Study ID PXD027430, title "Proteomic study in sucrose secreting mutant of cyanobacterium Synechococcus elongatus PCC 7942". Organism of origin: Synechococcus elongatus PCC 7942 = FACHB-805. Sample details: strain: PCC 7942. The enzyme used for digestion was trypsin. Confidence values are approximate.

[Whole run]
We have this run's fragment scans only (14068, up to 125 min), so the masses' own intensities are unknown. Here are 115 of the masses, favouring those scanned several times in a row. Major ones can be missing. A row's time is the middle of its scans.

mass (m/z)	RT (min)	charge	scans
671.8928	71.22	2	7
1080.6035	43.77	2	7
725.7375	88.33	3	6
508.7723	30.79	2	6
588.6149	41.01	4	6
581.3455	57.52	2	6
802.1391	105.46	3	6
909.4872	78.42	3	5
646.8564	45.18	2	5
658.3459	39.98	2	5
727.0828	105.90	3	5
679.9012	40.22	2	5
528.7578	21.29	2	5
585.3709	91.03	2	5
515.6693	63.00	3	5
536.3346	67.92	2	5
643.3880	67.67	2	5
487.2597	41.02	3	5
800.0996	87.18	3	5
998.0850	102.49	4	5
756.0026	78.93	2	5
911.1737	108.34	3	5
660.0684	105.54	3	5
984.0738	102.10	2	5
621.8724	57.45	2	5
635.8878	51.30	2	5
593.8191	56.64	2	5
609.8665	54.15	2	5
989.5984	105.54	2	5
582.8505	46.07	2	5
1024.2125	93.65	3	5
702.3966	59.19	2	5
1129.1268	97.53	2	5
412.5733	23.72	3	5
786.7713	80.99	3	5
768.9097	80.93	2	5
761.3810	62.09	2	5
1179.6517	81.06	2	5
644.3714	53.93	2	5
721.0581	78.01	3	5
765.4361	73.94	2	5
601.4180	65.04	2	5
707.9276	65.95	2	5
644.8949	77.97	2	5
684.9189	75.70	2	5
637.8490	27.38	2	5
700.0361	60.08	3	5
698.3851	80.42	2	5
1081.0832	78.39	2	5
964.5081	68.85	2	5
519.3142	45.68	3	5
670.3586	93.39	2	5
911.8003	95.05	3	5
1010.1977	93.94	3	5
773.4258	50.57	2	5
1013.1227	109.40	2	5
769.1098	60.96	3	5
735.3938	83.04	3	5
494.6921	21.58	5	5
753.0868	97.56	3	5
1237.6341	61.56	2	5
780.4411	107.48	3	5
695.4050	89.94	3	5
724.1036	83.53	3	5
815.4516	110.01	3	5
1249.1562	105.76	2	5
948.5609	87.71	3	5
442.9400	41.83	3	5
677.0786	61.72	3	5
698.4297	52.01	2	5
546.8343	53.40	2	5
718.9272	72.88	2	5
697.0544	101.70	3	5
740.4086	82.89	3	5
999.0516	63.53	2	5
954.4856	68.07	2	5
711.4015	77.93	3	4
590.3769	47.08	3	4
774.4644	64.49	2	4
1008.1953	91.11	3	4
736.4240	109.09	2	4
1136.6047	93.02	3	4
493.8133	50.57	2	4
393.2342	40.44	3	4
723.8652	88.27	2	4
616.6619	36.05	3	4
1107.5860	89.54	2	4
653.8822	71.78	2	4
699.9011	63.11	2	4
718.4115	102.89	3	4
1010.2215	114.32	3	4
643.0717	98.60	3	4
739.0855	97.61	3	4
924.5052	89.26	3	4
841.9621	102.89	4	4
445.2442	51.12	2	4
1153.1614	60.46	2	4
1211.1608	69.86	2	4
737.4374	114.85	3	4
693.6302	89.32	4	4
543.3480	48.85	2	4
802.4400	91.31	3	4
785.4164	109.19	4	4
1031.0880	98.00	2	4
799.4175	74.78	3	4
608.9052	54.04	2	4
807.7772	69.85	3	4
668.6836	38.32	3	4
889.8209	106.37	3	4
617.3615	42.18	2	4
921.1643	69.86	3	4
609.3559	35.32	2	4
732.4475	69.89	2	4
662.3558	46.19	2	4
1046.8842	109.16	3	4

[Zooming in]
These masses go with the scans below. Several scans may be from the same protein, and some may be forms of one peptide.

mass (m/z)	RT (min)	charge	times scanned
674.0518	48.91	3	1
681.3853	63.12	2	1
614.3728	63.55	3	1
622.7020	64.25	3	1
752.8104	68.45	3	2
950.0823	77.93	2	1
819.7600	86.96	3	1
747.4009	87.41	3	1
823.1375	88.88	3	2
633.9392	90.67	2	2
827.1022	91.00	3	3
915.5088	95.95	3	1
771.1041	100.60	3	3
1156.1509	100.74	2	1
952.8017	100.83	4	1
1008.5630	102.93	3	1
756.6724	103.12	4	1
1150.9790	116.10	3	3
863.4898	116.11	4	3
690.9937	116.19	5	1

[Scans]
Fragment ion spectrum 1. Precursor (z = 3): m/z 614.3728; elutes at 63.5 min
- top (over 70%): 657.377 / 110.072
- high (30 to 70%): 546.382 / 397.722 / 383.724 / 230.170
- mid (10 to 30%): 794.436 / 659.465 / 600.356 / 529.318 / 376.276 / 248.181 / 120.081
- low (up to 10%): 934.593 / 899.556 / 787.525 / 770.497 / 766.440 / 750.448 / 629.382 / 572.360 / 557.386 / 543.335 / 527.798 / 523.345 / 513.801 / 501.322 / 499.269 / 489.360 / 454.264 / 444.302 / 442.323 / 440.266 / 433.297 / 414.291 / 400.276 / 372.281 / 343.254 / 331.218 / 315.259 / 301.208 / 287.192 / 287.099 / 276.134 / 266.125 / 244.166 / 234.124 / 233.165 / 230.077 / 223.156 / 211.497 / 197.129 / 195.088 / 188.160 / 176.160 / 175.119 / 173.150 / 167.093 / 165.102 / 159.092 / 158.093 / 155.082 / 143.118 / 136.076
Likeliest peptide: [+229.1629]-GIEAGHIFQLGLK[+229.1629] [0.99]
Source protein: Proline--tRNA ligase (proS, Q31LT0)
Fragment ions:
ion	m/z
imm H	110.072
imm F	120.081
int GH-CO	167.093
int GH	195.088
whole tag	230.170
int AGH	266.125
int FQ	276.134
b1	287.192
a2	372.281
y1	376.276
b6++	397.722
b2	400.276
b7++	454.264
y2	489.360
a3	501.322
b8++	527.798
b3	529.318
y3	546.382
a4	572.360
b4	600.356
a5	629.382
b5	657.377
y4	659.465
a6	766.440
y5-NH3	770.497
y5	787.525
b6	794.436
y6	934.593

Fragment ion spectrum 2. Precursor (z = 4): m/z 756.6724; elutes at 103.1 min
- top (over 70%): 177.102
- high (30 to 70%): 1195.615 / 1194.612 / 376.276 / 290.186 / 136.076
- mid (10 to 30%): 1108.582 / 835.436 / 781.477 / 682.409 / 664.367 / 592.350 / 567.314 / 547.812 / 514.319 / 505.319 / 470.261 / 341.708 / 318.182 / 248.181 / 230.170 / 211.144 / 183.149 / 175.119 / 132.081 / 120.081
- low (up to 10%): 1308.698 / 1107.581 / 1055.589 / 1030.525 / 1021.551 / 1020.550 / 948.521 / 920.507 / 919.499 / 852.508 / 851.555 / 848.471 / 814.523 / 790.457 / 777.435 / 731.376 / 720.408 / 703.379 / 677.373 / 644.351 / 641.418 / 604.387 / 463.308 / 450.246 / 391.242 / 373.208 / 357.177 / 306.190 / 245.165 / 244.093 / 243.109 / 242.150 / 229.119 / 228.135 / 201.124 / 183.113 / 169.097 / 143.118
Likeliest peptide: [+229.1629]-VGQPAVAGNAAVNIVTDQILQAPPPPSGI [0.90]
Source protein: Lipoprotein (Synpcc7942_0168, Q31RW9)
Fragment ions:
ion	m/z
whole tag	230.170
y4	373.208
y5	470.261
b3	514.319
y6	567.314
y7	664.367
b5	682.409
b6	781.477
b7	852.508

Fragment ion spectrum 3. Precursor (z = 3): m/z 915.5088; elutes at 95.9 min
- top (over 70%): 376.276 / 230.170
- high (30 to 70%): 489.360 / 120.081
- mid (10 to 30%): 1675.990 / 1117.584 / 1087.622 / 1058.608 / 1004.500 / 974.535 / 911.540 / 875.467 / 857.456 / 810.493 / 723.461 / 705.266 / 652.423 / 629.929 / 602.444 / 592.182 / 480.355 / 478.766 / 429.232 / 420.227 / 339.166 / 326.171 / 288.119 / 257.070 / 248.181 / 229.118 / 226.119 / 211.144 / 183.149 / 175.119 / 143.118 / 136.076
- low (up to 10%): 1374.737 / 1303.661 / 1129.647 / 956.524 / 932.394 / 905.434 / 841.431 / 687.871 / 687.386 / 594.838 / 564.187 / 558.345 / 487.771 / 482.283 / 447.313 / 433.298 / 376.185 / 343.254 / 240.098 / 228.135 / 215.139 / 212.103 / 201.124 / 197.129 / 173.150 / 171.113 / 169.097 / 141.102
Likeliest peptide: [+229.1629]-SLQESTVLTEGLGAAFTSAYLK[+229.1629] [0.99]
Source protein: L-glutamine synthetase (Synpcc7942_2296, Q31KU3)
Fragment ions:
ion	m/z
imm F	120.081
imm Y	136.076
int GL-CO	143.118
int GL	171.113
int LT-H2O	197.129
int TV	201.124
int LT	215.139
int GLG	228.135
whole tag	230.170
int TEG	288.119
y1	376.276
y2	489.360
b3	558.345
y3	652.423
b4	687.386
y4	723.461
y5	810.493
b6-H2O	857.456
b6	875.467
y6	911.540
b7-H2O	956.524
b7	974.535
y7	1058.608
b8	1087.622
y8	1129.647
b11	1374.737

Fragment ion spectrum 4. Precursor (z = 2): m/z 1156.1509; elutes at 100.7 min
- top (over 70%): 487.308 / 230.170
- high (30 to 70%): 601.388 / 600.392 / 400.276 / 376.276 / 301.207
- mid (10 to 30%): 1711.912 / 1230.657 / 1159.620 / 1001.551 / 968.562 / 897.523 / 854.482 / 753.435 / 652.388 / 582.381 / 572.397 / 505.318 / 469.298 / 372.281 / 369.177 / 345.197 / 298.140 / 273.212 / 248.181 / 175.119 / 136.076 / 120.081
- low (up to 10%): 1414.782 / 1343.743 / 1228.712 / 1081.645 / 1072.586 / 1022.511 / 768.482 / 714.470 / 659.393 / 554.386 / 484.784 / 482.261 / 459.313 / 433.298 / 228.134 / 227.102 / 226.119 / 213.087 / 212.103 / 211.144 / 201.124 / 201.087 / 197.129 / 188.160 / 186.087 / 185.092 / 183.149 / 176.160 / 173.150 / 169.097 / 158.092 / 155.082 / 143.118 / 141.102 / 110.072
Likeliest peptide: [+229.1629]-AVSLPAEAIASAFTTFEK[+229.1629] [0.99]
Source protein: Proline--tRNA ligase (proS, Q31LT0)
Fragment ions:
ion	m/z
imm F	120.081
int PA-CO	141.102
int PA	169.097
int LP-CO	183.149
int AE	201.087
int SL	201.124
int LP	211.144
whole tag	230.170
a1	273.212
int PAE	298.140
b1	301.207
int PAEA	369.177
a2	372.281
y1	376.276
b2	400.276
a3	459.313
b3-H2O	469.298
int PAEAI	482.261
b3	487.308
y2	505.318
a4	572.397
b4-H2O	582.381
b4	600.392
y3	652.388
y4	753.435
b6	768.482
y5	854.482
b7	897.523
b8	968.562
y6	1001.551
y7	1072.586
b9	1081.645
y8	1159.620
y9	1230.657
y10	1343.743
y11	1414.782
y14	1711.912

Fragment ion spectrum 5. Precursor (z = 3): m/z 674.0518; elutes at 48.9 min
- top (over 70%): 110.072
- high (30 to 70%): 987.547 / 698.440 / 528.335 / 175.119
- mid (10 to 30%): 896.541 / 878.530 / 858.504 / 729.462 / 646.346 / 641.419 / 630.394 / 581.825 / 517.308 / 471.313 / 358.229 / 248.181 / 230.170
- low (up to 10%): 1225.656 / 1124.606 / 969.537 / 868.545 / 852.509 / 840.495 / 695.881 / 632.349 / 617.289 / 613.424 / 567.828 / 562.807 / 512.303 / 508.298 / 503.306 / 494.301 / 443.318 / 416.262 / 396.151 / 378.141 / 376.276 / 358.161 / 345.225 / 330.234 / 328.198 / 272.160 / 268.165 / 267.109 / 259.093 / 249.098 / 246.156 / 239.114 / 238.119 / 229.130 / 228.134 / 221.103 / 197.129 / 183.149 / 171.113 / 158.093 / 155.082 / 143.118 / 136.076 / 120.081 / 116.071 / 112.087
Likeliest peptide: [+229.1629]-QLGLGPTHEEVITAVAR [0.99]
Source protein: Proline--tRNA ligase (proS, Q31LT0)
Fragment ions:
ion	m/z
imm H	110.072
imm R-NH3	112.087
int LG-CO	143.118
int GP	155.082
y1-NH3	158.093
int LG	171.113
y1	175.119
int TH-H2O	221.103
int GLG	228.134
y2-NH3	229.130
whole tag	230.170
int TH	239.114
y2	246.156
int HE-H2O	249.098
int EE	259.093
int HE	267.109
int LGP	268.165
int TAV	272.160
y3-NH3	328.198
a1	330.234
y3	345.225
int EEV	358.161
b1	358.229
int HEE-H2O	378.141
int HEE	396.151
y4	416.262
a2	443.318
b2	471.313
b8-H2O++	508.298
y5	517.308
b3	528.335
y10++	562.807
b9++	581.825
a4	613.424
y6	630.394
b4	641.419
b10++	646.346
b11++	695.881
b5	698.440
y7	729.462
y8-H2O	840.495
y8	858.504
a7	868.545
b7-H2O	878.530
b7	896.541
y9-H2O	969.537
y9	987.547
y10	1124.606
y11	1225.656

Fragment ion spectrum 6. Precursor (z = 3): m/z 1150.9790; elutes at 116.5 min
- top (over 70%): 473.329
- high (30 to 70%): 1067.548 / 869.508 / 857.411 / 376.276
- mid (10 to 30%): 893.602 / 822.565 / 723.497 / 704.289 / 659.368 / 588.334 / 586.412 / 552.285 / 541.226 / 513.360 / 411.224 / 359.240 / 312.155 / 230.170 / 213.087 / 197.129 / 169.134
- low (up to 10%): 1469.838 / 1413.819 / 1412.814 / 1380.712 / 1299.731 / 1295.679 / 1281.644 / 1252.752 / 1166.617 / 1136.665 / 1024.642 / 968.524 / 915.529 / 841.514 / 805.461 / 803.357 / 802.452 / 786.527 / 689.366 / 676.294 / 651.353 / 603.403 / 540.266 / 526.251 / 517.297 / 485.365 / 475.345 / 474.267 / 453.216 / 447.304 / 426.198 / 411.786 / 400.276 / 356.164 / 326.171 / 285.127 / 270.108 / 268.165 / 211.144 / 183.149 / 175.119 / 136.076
Likeliest peptide: [+229.1629]-WTAAPLPLGYLGPDLADSAIAVNESIIPK[+229.1629] [0.90]
Source protein: Proline--tRNA ligase (proS, Q31LT0)
Fragment ions:
ion	m/z
imm Y	136.076
whole tag	230.170
int PLG	268.165
int GPD	270.108
int PDL	326.171
y1	376.276
y2	473.329
b2	517.297
y3	586.412
b3	588.334
b4	659.368
y5	786.527
a6	841.514
b6	869.508
b9	1136.665
b10	1299.731
b11	1412.814
b11 13C	1413.819
b12	1469.838

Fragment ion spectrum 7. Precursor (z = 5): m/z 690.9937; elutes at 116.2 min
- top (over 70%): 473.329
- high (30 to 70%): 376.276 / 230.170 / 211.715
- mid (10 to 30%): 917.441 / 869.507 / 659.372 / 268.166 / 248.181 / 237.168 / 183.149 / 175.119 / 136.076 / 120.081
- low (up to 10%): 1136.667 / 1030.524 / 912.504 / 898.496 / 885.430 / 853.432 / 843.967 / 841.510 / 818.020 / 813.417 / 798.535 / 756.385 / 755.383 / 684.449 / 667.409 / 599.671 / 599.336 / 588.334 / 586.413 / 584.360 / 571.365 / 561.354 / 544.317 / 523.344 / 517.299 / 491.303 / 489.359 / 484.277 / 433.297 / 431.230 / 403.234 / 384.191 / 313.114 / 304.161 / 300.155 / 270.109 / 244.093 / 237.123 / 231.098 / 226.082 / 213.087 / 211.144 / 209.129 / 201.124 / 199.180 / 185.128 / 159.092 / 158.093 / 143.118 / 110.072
The same neutral mass as scan 6, at another charge and at about the same time. Recurring here: that scan's b2, b3, b4, b6, b9, y1, y2 and y3.
Likeliest peptide: [+229.1629]-WTAAPLPLGYLGPDLADSAIAVNESIIPK[+229.1629] [0.90]
Source protein: Proline--tRNA ligase (proS, Q31LT0)
Fragment ions:
ion	m/z
imm Y	136.076
imm W	159.092
whole tag	230.170
y2++	237.168
int PLG	268.166
int GPD	270.109
int DLA	300.155
y1	376.276
int PLGY	431.230
y2	473.329
b2	517.299
int PLGYL	544.317
y3	586.413
b3	588.334
b4	659.372
a6	841.510
b6	869.507
b9	1136.667

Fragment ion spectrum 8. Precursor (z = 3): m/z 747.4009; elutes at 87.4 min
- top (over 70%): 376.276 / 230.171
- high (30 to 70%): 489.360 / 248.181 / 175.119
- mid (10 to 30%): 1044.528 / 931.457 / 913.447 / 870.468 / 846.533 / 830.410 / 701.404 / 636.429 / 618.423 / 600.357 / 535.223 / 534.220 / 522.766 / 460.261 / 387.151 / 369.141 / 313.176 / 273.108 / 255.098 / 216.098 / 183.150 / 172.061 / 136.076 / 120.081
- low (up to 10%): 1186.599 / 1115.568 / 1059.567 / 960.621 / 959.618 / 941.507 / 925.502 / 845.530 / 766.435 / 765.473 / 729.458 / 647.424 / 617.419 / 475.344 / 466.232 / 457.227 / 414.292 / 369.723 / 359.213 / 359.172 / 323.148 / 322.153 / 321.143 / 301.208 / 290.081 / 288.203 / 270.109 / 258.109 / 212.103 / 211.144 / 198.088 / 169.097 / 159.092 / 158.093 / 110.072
Likeliest peptide: [+229.1629]-ETPGTDTIASLC[+57.0215]EFLK[+229.1629] [0.99]
Source protein: Proline--tRNA ligase (proS, Q31LT0)
Fragment ions:
ion	m/z
imm F	120.081
whole tag	230.171
b1	359.213
y1	376.276
b2	460.261
y2	489.360
y3-H2O	618.423
y3	636.429
y4	765.473
b6	830.410
b7-H2O	913.447
y5	925.502
b7	931.457

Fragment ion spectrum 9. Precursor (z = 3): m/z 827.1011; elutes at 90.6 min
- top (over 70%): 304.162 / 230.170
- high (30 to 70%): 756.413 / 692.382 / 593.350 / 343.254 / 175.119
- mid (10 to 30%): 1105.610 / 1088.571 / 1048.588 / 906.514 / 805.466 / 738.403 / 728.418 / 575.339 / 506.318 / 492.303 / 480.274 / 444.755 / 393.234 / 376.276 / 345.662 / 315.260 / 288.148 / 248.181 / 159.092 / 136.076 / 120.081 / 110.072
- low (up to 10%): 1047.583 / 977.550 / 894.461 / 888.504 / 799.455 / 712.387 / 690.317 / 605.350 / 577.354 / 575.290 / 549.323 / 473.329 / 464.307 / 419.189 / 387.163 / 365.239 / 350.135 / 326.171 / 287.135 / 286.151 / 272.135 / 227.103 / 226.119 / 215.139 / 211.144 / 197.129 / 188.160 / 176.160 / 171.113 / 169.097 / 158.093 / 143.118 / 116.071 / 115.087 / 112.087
Likeliest peptide: [+229.1629]-IYADLTAAGIETLLDDRDER [0.99]
Source protein: Proline--tRNA ligase (proS, Q31LT0)
Fragment ions:
ion	m/z
imm R-NH3	112.087
imm Y	136.076
int GI-CO	143.118
y1-NH3	158.093
int GI	171.113
y1	175.119
int LT-H2O	197.129
int LT	215.139
whole tag	230.170
int DR	272.135
y2-H2O	286.151
y2-NH3	287.135
y4++	288.148
y2	304.162
a1	315.260
b1	343.254
y5++	345.662
int YAD	350.135
int DDR	387.163
y3	419.189
b2	506.318
y4	575.290
b3	577.354
y5	690.317
b4	692.382
b5	805.466
b6-H2O	888.504
y16++	894.461
b6	906.514
b7	977.550
b8	1048.588
b18++	1088.571
b9	1105.610

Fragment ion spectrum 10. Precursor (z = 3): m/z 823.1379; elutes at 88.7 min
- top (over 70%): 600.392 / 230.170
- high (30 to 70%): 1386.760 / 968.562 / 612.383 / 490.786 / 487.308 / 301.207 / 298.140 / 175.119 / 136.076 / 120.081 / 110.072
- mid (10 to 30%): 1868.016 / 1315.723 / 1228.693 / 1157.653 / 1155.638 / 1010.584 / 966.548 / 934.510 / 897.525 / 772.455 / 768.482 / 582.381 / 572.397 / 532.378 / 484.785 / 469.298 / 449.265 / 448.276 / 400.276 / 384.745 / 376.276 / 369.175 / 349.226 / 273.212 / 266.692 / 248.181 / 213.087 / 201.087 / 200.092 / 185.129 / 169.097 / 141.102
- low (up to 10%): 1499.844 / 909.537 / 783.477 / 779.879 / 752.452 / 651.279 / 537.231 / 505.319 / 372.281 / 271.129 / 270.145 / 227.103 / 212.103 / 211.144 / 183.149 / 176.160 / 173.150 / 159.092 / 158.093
Against scan 4, the neutral mass is about 156.10 Da heavier. The peaks in common include scan 4's b1, b2, b3, b4, b6, b7 and b8. Moved by the same mass: that scan's y1 to 532.378 (y2 here), y4 to 909.537 (y5 here), y5 to 1010.584 (y6 here), y6 to 1157.653 (y7 here), y7 to 1228.693 (y8 here).
Likeliest peptide: [+229.1629]-AVSLPAEAIASAFTTFEK[+229.1629]R [0.99]
Source protein: Proline--tRNA ligase (proS, Q31LT0)
Fragment ions:
ion	m/z
imm F	120.081
int PA-CO	141.102
y1-NH3	158.093
int PA	169.097
y1	175.119
int LP-CO	183.149
int AI	185.129
int AE	201.087
int LP	211.144
whole tag	230.170
y2++	266.692
a1	273.212
int PAE	298.140
b1	301.207
int PAEA	369.175
a2	372.281
b2	400.276
b3-H2O	469.298
b3	487.308
y2	532.378
a4	572.397
b4-H2O	582.381
b4	600.392
b6	768.482
b7	897.525
y5	909.537
y15++	934.510
b8	968.562
y6	1010.584
y7	1157.653
y8	1228.693
y9	1315.723
y10	1386.760
y11	1499.844
y15	1868.016

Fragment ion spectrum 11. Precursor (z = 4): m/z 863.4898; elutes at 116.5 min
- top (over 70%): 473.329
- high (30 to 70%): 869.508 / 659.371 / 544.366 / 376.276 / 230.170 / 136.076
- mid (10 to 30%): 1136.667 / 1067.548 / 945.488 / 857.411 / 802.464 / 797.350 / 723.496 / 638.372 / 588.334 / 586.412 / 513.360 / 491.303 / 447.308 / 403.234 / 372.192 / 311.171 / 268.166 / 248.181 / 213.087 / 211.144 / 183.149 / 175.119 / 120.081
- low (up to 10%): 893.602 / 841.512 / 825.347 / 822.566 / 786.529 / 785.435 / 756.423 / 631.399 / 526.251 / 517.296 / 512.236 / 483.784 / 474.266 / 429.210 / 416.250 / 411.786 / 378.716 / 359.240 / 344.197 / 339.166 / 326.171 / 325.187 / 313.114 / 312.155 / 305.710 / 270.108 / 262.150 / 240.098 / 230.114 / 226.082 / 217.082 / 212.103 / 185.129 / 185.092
Same neutral mass as scan 7, at another charge and at about the same time. Recurring here: that scan's b2, b3, b4, b6, b9, y1, y2 and y3.
Likeliest peptide: [+229.1629]-WTAAPLPLGYLGPDLADSAIAVNESIIPK[+229.1629] [0.90]
Source protein: Proline--tRNA ligase (proS, Q31LT0)
Fragment ions:
ion	m/z
imm Y	136.076
whole tag	230.170
int PLG	268.166
int GPD	270.108
int PDL	326.171
y1	376.276
b1	416.250
y2	473.329
int PDLAD	512.236
b2	517.296
y3	586.412
b3	588.334
b4	659.371
b5	756.423
y5	786.529
a6	841.512
b6	869.508
b9	1136.667

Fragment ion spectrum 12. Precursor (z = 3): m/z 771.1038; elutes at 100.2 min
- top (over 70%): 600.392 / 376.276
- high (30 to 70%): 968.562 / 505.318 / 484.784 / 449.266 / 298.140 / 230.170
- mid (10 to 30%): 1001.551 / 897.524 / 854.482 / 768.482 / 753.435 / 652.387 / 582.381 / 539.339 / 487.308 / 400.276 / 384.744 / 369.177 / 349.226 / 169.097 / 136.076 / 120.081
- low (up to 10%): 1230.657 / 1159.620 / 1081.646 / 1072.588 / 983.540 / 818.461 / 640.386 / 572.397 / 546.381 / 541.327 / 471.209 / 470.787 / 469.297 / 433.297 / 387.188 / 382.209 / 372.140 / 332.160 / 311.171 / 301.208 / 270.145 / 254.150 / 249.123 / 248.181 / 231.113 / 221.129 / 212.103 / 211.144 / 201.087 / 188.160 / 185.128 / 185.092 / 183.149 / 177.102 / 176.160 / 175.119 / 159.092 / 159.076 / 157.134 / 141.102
The same neutral mass as scan 4, at another charge and at about the same time. The peaks in common include that scan's y2, y3, y4, y5, y6, y7, y8 and y9.
Likeliest peptide: [+229.1629]-AVSLPAEAIASAFTTFEK[+229.1629] [0.99]
Source protein: Proline--tRNA ligase (proS, Q31LT0)
Fragment ions:
ion	m/z
imm F	120.081
int PA-CO	141.102
int AI-CO	157.134
int AS	159.076
int PA	169.097
int LP-CO	183.149
int AI	185.128
int AE	201.087
int LP	211.144
int FT-CO	221.129
whole tag	230.170
int FT-H2O	231.113
int FT	249.123
int PAE	298.140
b1	301.208
int PAEA	369.177
y1	376.276
b2	400.276
b3-H2O	469.297
b3	487.308
y2	505.318
a4	572.397
b4-H2O	582.381
b4	600.392
y3	652.387
y4	753.435
b6	768.482
y5	854.482
b7	897.524
b8	968.562
y6-H2O	983.540
y6	1001.551
y7	1072.588
b9	1081.646
y8	1159.620
y9	1230.657

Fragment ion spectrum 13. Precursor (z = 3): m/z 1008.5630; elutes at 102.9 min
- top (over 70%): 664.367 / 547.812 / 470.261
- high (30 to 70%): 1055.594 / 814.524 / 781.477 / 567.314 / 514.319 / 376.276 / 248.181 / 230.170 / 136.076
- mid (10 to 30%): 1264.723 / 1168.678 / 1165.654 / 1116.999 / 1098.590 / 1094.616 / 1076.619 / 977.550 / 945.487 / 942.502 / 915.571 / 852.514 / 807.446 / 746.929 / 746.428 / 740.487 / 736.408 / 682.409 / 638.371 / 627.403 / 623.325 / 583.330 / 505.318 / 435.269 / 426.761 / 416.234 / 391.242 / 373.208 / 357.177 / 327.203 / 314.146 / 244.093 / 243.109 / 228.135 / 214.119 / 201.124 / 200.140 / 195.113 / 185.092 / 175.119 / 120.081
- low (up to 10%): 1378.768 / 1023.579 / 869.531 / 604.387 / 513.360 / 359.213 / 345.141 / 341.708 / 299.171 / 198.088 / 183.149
Same neutral mass as scan 2, in a different charge state and at about the same time. The peaks in common include that scan's b3, b5, b6, b7, y4, y5, y6 and y7.
Likeliest peptide: [+229.1629]-VGQPAVAGNAAVNIVTDQILQAPPPPSGI [0.90]
Source protein: Lipoprotein (Synpcc7942_0168, Q31RW9)
Fragment ions:
ion	m/z
int VAG	228.135
whole tag	230.170
int AGN	243.109
int AVAG	299.171
int AGNA	314.146
int VNI	327.203
int TDQ	345.141
int DQI	357.177
y4	373.208
y5	470.261
b3	514.319
y6	567.314
y7	664.367
b5	682.409
b6	781.477
b7	852.514
b9	1023.579
b10	1094.616
b11	1165.654
b12	1264.723
b13	1378.768
Another precursor seems to contribute: [+229.1629]-ETYLALGVPGASVAEGVR (2+, m/z 1009.56): y1 175.119, b3 623.325, b4 736.408, b5 807.446, y10 942.502, b7 977.550, b8 1076.619, y12 1098.590

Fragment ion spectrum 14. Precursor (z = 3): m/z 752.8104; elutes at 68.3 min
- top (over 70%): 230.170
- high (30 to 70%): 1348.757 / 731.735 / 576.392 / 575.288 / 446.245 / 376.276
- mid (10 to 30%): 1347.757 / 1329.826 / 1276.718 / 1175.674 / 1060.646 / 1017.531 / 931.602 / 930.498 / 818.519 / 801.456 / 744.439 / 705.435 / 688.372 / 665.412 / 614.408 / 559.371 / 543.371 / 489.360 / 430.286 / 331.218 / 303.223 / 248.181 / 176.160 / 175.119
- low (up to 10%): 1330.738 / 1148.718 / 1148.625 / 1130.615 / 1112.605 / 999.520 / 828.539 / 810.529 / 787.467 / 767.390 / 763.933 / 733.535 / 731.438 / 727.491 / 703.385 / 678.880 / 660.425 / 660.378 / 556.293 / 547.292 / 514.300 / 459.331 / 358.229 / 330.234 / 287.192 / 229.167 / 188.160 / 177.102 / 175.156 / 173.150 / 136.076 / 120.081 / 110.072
Likeliest peptide: [+229.1629]-TVIALTVPDAEALK[+229.1629]K[+229.1629] [0.99]
Source protein: Proline--tRNA ligase (proS, Q31LT0)
Fragment ions:
ion	m/z
whole tag	230.170
a1	303.223
b1	331.218
y1	376.276
b2	430.286
y4++	459.331
b3	543.371
y6++	559.371
b4	614.408
y8++	665.412
b5	727.491
y2	733.535
b6-H2O	810.529
b6	828.539
y8	1329.826
Another precursor seems to contribute: [+229.1629]-TDEILESLK[+229.1629] (2+, m/z 753.45): b2 446.245, y2 489.360, b3 575.288, y3 576.392, b4 688.372, y4 705.435, b5 801.456, y5 818.519, b6 930.498, y6 931.602, b7 1017.531, y7 1060.646, b8 1130.615, y8 1175.674

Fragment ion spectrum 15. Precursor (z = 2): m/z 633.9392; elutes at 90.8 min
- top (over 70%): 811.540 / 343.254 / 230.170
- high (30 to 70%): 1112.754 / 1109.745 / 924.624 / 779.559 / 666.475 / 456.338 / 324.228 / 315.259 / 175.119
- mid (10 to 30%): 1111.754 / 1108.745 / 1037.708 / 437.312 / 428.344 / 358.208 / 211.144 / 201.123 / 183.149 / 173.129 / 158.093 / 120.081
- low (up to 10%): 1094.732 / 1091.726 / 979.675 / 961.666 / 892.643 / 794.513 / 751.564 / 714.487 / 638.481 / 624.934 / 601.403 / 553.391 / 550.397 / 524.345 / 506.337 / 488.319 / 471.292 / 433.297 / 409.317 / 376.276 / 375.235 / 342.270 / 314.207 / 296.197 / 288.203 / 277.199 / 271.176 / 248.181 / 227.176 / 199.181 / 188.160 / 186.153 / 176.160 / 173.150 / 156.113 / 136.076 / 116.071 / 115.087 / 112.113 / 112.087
Likeliest peptide: [+229.1629]-LLPILISIR [0.99]
Source protein: Proline--tRNA ligase (proS, Q31LT0)
Fragment ions:
ion	m/z
imm R-NH3	112.087
y1-NH3	158.093
int IS-CO	173.129
y1	175.119
int LP-CO	183.149
int IL-CO	199.181
int IS	201.123
int LP	211.144
int IL	227.176
whole tag	230.170
y2-NH3	271.176
y2	288.203
int LIS-H2O	296.197
int LIS	314.207
a1	315.259
int LPI	324.228
b1	343.254
y3-NH3	358.208
y3	375.235
a2	428.344
int LPIL	437.312
b2	456.338
y4-NH3	471.292
y4	488.319
int PILIS	524.345
b3	553.391
y5	601.403
precursor-H2O++	624.934
a4	638.481
b4	666.475
y6	714.487
a5	751.564
b5	779.559
y7-NH3	794.513
y7	811.540
b6	892.643
y8	924.624
b7-H2O	961.666
b7	979.675

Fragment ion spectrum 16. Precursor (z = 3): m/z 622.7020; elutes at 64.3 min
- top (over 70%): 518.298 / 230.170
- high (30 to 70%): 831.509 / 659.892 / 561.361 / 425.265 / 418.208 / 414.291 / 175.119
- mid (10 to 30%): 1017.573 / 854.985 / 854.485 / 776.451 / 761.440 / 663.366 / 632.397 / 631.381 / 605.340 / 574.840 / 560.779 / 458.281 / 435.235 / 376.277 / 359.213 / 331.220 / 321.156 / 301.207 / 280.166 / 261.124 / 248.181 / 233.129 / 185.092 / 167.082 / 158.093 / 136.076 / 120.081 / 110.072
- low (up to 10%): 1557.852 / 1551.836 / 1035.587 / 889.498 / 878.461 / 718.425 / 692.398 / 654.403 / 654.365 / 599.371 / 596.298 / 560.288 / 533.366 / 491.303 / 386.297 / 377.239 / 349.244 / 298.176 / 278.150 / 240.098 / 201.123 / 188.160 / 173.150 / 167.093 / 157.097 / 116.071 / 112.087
Likeliest peptide: [+229.1629]-FK[+229.1629]DADLIGIPYR [0.99]
Source protein: Proline--tRNA ligase (proS, Q31LT0)
Fragment ions:
ion	m/z
imm R-NH3	112.087
imm F	120.081
imm Y	136.076
y1-NH3	158.093
y1	175.119
whole tag	230.170
int PY-CO	233.129
int PY	261.124
y2-NH3	321.156
a1	349.244
b1	377.239
y3-NH3	418.208
b3++	425.265
y3	435.235
b5++	518.298
b6++	574.840
y5	605.340
b7++	631.381
b8++	659.892
y6	718.425
y7	831.509
y9	1017.573
b5	1035.587

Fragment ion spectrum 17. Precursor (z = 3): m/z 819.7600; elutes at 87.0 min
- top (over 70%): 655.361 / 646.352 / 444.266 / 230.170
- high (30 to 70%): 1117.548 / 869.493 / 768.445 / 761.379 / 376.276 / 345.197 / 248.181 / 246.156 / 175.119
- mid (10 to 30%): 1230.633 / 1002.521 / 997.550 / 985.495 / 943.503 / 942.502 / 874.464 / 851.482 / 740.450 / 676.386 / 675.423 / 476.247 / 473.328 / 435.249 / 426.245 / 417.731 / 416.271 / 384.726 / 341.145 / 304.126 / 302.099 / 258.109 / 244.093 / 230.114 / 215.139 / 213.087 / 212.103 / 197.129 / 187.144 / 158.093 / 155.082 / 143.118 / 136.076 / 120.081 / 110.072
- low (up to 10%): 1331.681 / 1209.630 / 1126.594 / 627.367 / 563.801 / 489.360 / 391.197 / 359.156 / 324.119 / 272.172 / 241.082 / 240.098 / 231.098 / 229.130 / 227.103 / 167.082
Likeliest peptide: [+229.1629]-DVPNLTQETIDQIDGLTEAR [0.99]
Source protein: Cytochrome c domain-containing protein (Synpcc7942_0201, Q31RT6)
Fragment ions:
ion	m/z
y1-NH3	158.093
y1	175.119
int LT-CO	187.144
int VP	197.129
int PN	212.103
int ET-H2O	213.087
int LT	215.139
y2-NH3	229.130
y4-NH3++	230.114
whole tag	230.170
int ET	231.098
int QE-H2O	240.098
int DQ	244.093
y2	246.156
int QE	258.109
int TQE-H2O	341.145
b1	345.197
int TQE	359.156
a2	416.271
b2	444.266
y4	476.247
a4	627.367
y6	646.352
b4	655.361
a5	740.450
y7	761.379
b5	768.445
b6-H2O	851.482
b6	869.493
y8	874.464
y9-NH3	985.495
b7	997.550
y9	1002.521
y10	1117.548
b8	1126.594
b9-H2O	1209.630
y11	1230.633
y12	1331.681

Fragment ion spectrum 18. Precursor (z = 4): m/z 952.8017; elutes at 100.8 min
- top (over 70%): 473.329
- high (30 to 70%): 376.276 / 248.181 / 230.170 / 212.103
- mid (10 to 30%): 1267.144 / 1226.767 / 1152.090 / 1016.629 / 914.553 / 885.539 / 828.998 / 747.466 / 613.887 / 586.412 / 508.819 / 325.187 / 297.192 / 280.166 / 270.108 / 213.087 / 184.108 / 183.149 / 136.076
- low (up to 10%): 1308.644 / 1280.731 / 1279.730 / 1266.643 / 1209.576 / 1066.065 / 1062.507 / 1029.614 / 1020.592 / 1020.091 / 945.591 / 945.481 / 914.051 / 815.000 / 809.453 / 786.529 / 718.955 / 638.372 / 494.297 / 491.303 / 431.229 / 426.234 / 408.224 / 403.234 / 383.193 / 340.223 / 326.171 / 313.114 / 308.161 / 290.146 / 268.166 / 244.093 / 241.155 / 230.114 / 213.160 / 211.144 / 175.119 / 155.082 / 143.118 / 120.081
Relative to scan 7, this peptide measures about 357.25 Da heavier. Shared peaks include that scan's y1, y2 and y3. Moved by the same mass: that scan's b3 to 945.591 (b4 here), b4 to 1016.629 (b5 here), b6 to 1226.767 (b7 here).
Likeliest peptide: [+229.1629]-K[+229.1629]WTAAPLPLGYLGPDLADSAIAVNESIIPK[+229.1629] [0.90]
Source protein: Proline--tRNA ligase (proS, Q31LT0)
Fragment ions:
ion	m/z
imm Y	136.076
int GP	155.082
int PL-CO	183.149
int PL	211.144
int PD	213.087
whole tag	230.170
int NE	244.093
int PLG	268.166
int GPD	270.108
int PDL	326.171
y1	376.276
int LGPD	383.193
int PLGY	431.229
y2	473.329
b5++	508.819
y3	586.412
b7++	613.887
b9++	718.955
b10++	747.466
y5	786.529
b11++	828.998
b12++	885.539
b13++	914.051
b13++ 13C	914.553
b4	945.591
b5	1016.629
b15++	1020.091
b15++ 13C	1020.592
y7	1029.614
b7	1226.767

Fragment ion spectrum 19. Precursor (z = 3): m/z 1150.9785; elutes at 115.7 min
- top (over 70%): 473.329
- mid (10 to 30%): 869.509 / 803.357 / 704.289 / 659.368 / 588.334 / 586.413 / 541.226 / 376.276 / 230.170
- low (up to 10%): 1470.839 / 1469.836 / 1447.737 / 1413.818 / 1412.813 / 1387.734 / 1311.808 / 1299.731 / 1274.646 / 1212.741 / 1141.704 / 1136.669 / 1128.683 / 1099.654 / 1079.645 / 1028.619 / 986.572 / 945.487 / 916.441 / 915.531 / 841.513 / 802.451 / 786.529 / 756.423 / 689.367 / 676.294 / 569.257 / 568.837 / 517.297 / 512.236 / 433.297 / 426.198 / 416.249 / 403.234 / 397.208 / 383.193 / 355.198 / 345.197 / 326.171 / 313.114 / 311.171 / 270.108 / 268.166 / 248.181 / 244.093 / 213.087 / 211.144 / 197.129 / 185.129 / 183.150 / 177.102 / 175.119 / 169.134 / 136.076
Same precursor as scan 6. The peaks in common include that scan's b9, b10, b11, b12, y1, y2, y3 and y5.
Likeliest peptide: [+229.1629]-WTAAPLPLGYLGPDLADSAIAVNESIIPK[+229.1629] [0.99]
Source protein: Proline--tRNA ligase (proS, Q31LT0)
Fragment ions:
ion	m/z
imm Y	136.076
int PL-CO	183.150
int LA	185.129
int PL	211.144
int PD	213.087
whole tag	230.170
int NE	244.093
int PLG	268.166
int GPD	270.108
int PDL	326.171
y1	376.276
int LGPD	383.193
int PDLA	397.208
b1	416.249
y2	473.329
int PDLAD	512.236
b2	517.297
y3	586.413
b3	588.334
b4	659.368
b5	756.423
y5	786.529
a6	841.513
b6	869.509
b8	1079.645
y8	1128.683
b9	1136.669
b10	1299.731
b11	1412.813
b11 13C	1413.818
b12	1469.836
b12 13C	1470.839

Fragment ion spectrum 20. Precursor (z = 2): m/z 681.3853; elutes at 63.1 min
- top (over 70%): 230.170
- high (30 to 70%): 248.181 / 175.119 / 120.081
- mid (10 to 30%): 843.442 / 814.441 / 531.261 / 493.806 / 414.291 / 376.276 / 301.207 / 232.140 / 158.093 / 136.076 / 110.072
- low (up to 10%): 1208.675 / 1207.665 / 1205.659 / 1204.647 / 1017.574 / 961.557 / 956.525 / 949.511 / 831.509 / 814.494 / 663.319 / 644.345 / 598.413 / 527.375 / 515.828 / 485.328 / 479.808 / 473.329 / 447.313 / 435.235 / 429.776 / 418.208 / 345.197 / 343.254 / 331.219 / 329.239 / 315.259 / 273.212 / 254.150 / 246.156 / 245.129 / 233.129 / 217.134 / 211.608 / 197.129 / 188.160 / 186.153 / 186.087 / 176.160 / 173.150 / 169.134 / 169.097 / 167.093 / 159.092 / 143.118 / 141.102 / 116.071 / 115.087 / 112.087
Relative to scan 16, this peptide measures about 504.33 Da lighter. The peaks in common include that scan's y1, y3, y7 and y9. Moved by the same mass: scan 16's b5 to 531.261 (b3 here).
Likeliest peptide: [+229.1629]-DADLIGIPYR [0.99]
Source protein: Proline--tRNA ligase (proS, Q31LT0)
Fragment ions:
ion	m/z
imm R-NH3	112.087
imm Y	136.076
y1-NH3	158.093
y1	175.119
whole tag	230.170
b1	345.197
y3-NH3	418.208
y3	435.235
b3	531.261
b4	644.345
y7	831.509
y9	1017.574
Another precursor seems to contribute: [+229.1629]-AIALSEFVQR (2+, m/z 681.90): b2 414.291, b3 485.328, b4 598.413, y8 949.511, b7 961.557

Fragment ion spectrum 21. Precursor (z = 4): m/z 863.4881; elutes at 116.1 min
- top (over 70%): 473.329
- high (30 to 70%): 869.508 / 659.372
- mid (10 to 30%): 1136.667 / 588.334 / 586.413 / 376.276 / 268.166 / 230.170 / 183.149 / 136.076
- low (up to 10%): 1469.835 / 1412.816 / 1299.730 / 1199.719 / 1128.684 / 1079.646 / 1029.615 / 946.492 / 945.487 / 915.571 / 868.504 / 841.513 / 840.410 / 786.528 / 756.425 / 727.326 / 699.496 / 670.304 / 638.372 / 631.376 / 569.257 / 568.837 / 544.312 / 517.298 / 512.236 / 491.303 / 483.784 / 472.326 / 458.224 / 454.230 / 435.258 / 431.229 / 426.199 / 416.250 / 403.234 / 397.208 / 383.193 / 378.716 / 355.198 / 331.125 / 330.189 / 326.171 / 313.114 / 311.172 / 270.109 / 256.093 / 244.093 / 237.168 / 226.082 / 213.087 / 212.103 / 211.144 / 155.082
The same precursor as scan 11 and at about the same time. Shared peaks include scan 11's b4, b5, b6, b9, y1, y2, y3 and y5.
Likeliest peptide: [+229.1629]-WTAAPLPLGYLGPDLADSAIAVNESIIPK[+229.1629] [0.99]
Source protein: Proline--tRNA ligase (proS, Q31LT0)
Fragment ions:
ion	m/z
imm Y	136.076
int GP	155.082
int PL-CO	183.149
int PL	211.144
int PD	213.087
int NE-H2O	226.082
whole tag	230.170
y2++	237.168
int NE	244.093
int PLG	268.166
int GPD	270.109
int NES-H2O	313.114
int PDL	326.171
int NES	331.125
y1	376.276
int LGPD	383.193
int PDLA	397.208
b1	416.250
int PLGY	431.229
y2	473.329
int PDLAD	512.236
b2	517.298
int PLGYL	544.312
y3	586.413
b3	588.334
a4	631.376
b4	659.372
y4	699.496
b5	756.425
y5	786.528
a6	841.513
b6	869.508
y6	915.571
y7	1029.615
b8	1079.646
y8	1128.684
b9	1136.667
y9	1199.719
b10	1299.730
b11	1412.816
b12	1469.835

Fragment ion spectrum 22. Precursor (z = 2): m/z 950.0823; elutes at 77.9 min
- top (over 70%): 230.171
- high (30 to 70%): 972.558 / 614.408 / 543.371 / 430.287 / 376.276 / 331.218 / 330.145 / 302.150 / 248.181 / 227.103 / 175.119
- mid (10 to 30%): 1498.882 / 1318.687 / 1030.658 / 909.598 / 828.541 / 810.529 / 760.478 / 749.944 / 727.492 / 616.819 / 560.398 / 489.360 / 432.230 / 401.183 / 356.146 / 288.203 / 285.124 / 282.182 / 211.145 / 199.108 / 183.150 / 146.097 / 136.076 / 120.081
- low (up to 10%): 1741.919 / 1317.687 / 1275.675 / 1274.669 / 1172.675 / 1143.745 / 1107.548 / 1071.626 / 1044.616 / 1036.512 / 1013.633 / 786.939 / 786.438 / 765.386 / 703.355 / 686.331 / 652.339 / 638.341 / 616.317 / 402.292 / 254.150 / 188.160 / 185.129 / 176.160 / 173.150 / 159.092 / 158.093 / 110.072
Relative to scan 14, the neutral mass is about 357.26 Da lighter. The peaks in common include scan 14's b1, b2, b3, b4, b5, b6 and y1. Moved by the same mass: that scan's y8 to 972.558 (y7 here).
Likeliest peptide: [+229.1629]-TVIALTVPDAEALK[+229.1629] [0.99]
Source protein: Proline--tRNA ligase (proS, Q31LT0)
Fragment ions:
ion	m/z
whole tag	230.171
b1	331.218
y1	376.276
a2	402.292
b2	430.287
y2	489.360
b3	543.371
y3	560.398
b4	614.408
b5	727.492
y5	760.478
b6-H2O	810.529
b6	828.541
b7-H2O	909.598
y7	972.558
y8	1071.626
y9	1172.675

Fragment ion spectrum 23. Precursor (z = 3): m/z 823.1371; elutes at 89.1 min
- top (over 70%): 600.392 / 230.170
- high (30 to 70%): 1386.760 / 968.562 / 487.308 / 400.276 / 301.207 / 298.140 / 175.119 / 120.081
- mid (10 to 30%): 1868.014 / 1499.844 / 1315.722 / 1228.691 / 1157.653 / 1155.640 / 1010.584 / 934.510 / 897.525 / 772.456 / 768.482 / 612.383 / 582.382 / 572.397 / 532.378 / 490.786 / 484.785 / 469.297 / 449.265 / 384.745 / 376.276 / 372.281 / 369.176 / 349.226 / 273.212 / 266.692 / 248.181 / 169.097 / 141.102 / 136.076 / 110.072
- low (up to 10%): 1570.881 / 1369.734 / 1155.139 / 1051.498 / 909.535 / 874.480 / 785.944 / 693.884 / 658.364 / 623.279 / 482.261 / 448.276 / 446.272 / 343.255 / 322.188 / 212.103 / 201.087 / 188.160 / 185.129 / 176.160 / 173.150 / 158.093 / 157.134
The same precursor as scan 10 and at about the same time. Recurring here: that scan's y6, y7, y8, y9, y10, y11, y15 and y15++.
Likeliest peptide: [+229.1629]-AVSLPAEAIASAFTTFEK[+229.1629]R [0.99]
Source protein: Proline--tRNA ligase (proS, Q31LT0)
Fragment ions:
ion	m/z
imm F	120.081
int PA-CO	141.102
int AI-CO	157.134
y1-NH3	158.093
int PA	169.097
y1	175.119
int AI	185.129
int AE	201.087
whole tag	230.170
y2++	266.692
a1	273.212
int PAE	298.140
b1	301.207
int PAEA	369.176
a2	372.281
b2	400.276
b3-H2O	469.297
int PAEAI	482.261
b3	487.308
y2	532.378
a4	572.397
b4-H2O	582.382
b4	600.392
y9++	658.364
y10++	693.884
b6	768.482
y12++	785.944
b7	897.525
y5	909.535
y15++	934.510
b8	968.562
y6	1010.584
y7	1157.653
y8	1228.691
y9	1315.722
y10-NH3	1369.734
y10	1386.760
y11	1499.844
y12	1570.881
y15	1868.014

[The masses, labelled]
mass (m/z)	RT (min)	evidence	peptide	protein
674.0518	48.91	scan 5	[+229.1629]-QLGLGPTHEEVITAVAR	proS
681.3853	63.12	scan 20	[+229.1629]-DADLIGIPYR	proS
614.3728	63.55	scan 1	[+229.1629]-GIEAGHIFQLGLK[+229.1629]	proS
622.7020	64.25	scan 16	[+229.1629]-FK[+229.1629]DADLIGIPYR	proS
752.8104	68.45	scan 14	[+229.1629]-TVIALTVPDAEALK[+229.1629]K[+229.1629]	proS
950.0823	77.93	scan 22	[+229.1629]-TVIALTVPDAEALK[+229.1629]	proS
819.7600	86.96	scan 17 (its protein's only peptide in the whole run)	[+229.1629]-DVPNLTQETIDQIDGLTEAR	Cytochrome c domain-containing protein (Q31RT6) (rests on one peptide)
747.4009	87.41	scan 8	[+229.1629]-ETPGTDTIASLC[+57.0215]EFLK[+229.1629]	proS
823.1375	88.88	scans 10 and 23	[+229.1629]-AVSLPAEAIASAFTTFEK[+229.1629]R	proS
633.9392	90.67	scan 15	[+229.1629]-LLPILISIR	proS
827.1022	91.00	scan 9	[+229.1629]-IYADLTAAGIETLLDDRDER	proS
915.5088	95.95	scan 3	[+229.1629]-SLQESTVLTEGLGAAFTSAYLK[+229.1629]	L-glutamine synthetase (Q31KU3)
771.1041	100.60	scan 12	[+229.1629]-AVSLPAEAIASAFTTFEK[+229.1629]	proS
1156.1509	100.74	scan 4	[+229.1629]-AVSLPAEAIASAFTTFEK[+229.1629]	proS
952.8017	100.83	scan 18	[+229.1629]-K[+229.1629]WTAAPLPLGYLGPDLADSAIAVNESIIPK[+229.1629]	proS
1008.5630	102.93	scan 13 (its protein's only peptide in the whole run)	[+229.1629]-VGQPAVAGNAAVNIVTDQILQAPPPPSGI	Lipoprotein (Q31RW9) (rests on one peptide)
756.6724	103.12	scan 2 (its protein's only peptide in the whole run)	[+229.1629]-VGQPAVAGNAAVNIVTDQILQAPPPPSGI	Lipoprotein (Q31RW9) (rests on one peptide)
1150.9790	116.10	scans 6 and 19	[+229.1629]-WTAAPLPLGYLGPDLADSAIAVNESIIPK[+229.1629]	proS
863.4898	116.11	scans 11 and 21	[+229.1629]-WTAAPLPLGYLGPDLADSAIAVNESIIPK[+229.1629]	proS
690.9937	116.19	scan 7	[+229.1629]-WTAAPLPLGYLGPDLADSAIAVNESIIPK[+229.1629]	proS

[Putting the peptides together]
- Scans 1, 4, 5, 6, 7, 8, 9, 10, 11, 12, 14, 15, 16, 18, 19, 20, 21, 22 and 23: 13 peptides of Proline--tRNA ligase (proS, Q31LT0). These scans cover residues 106-122, 239-273, 294-302, 327-370, 435-447, 522-541 and 546-557 of its 600 residues.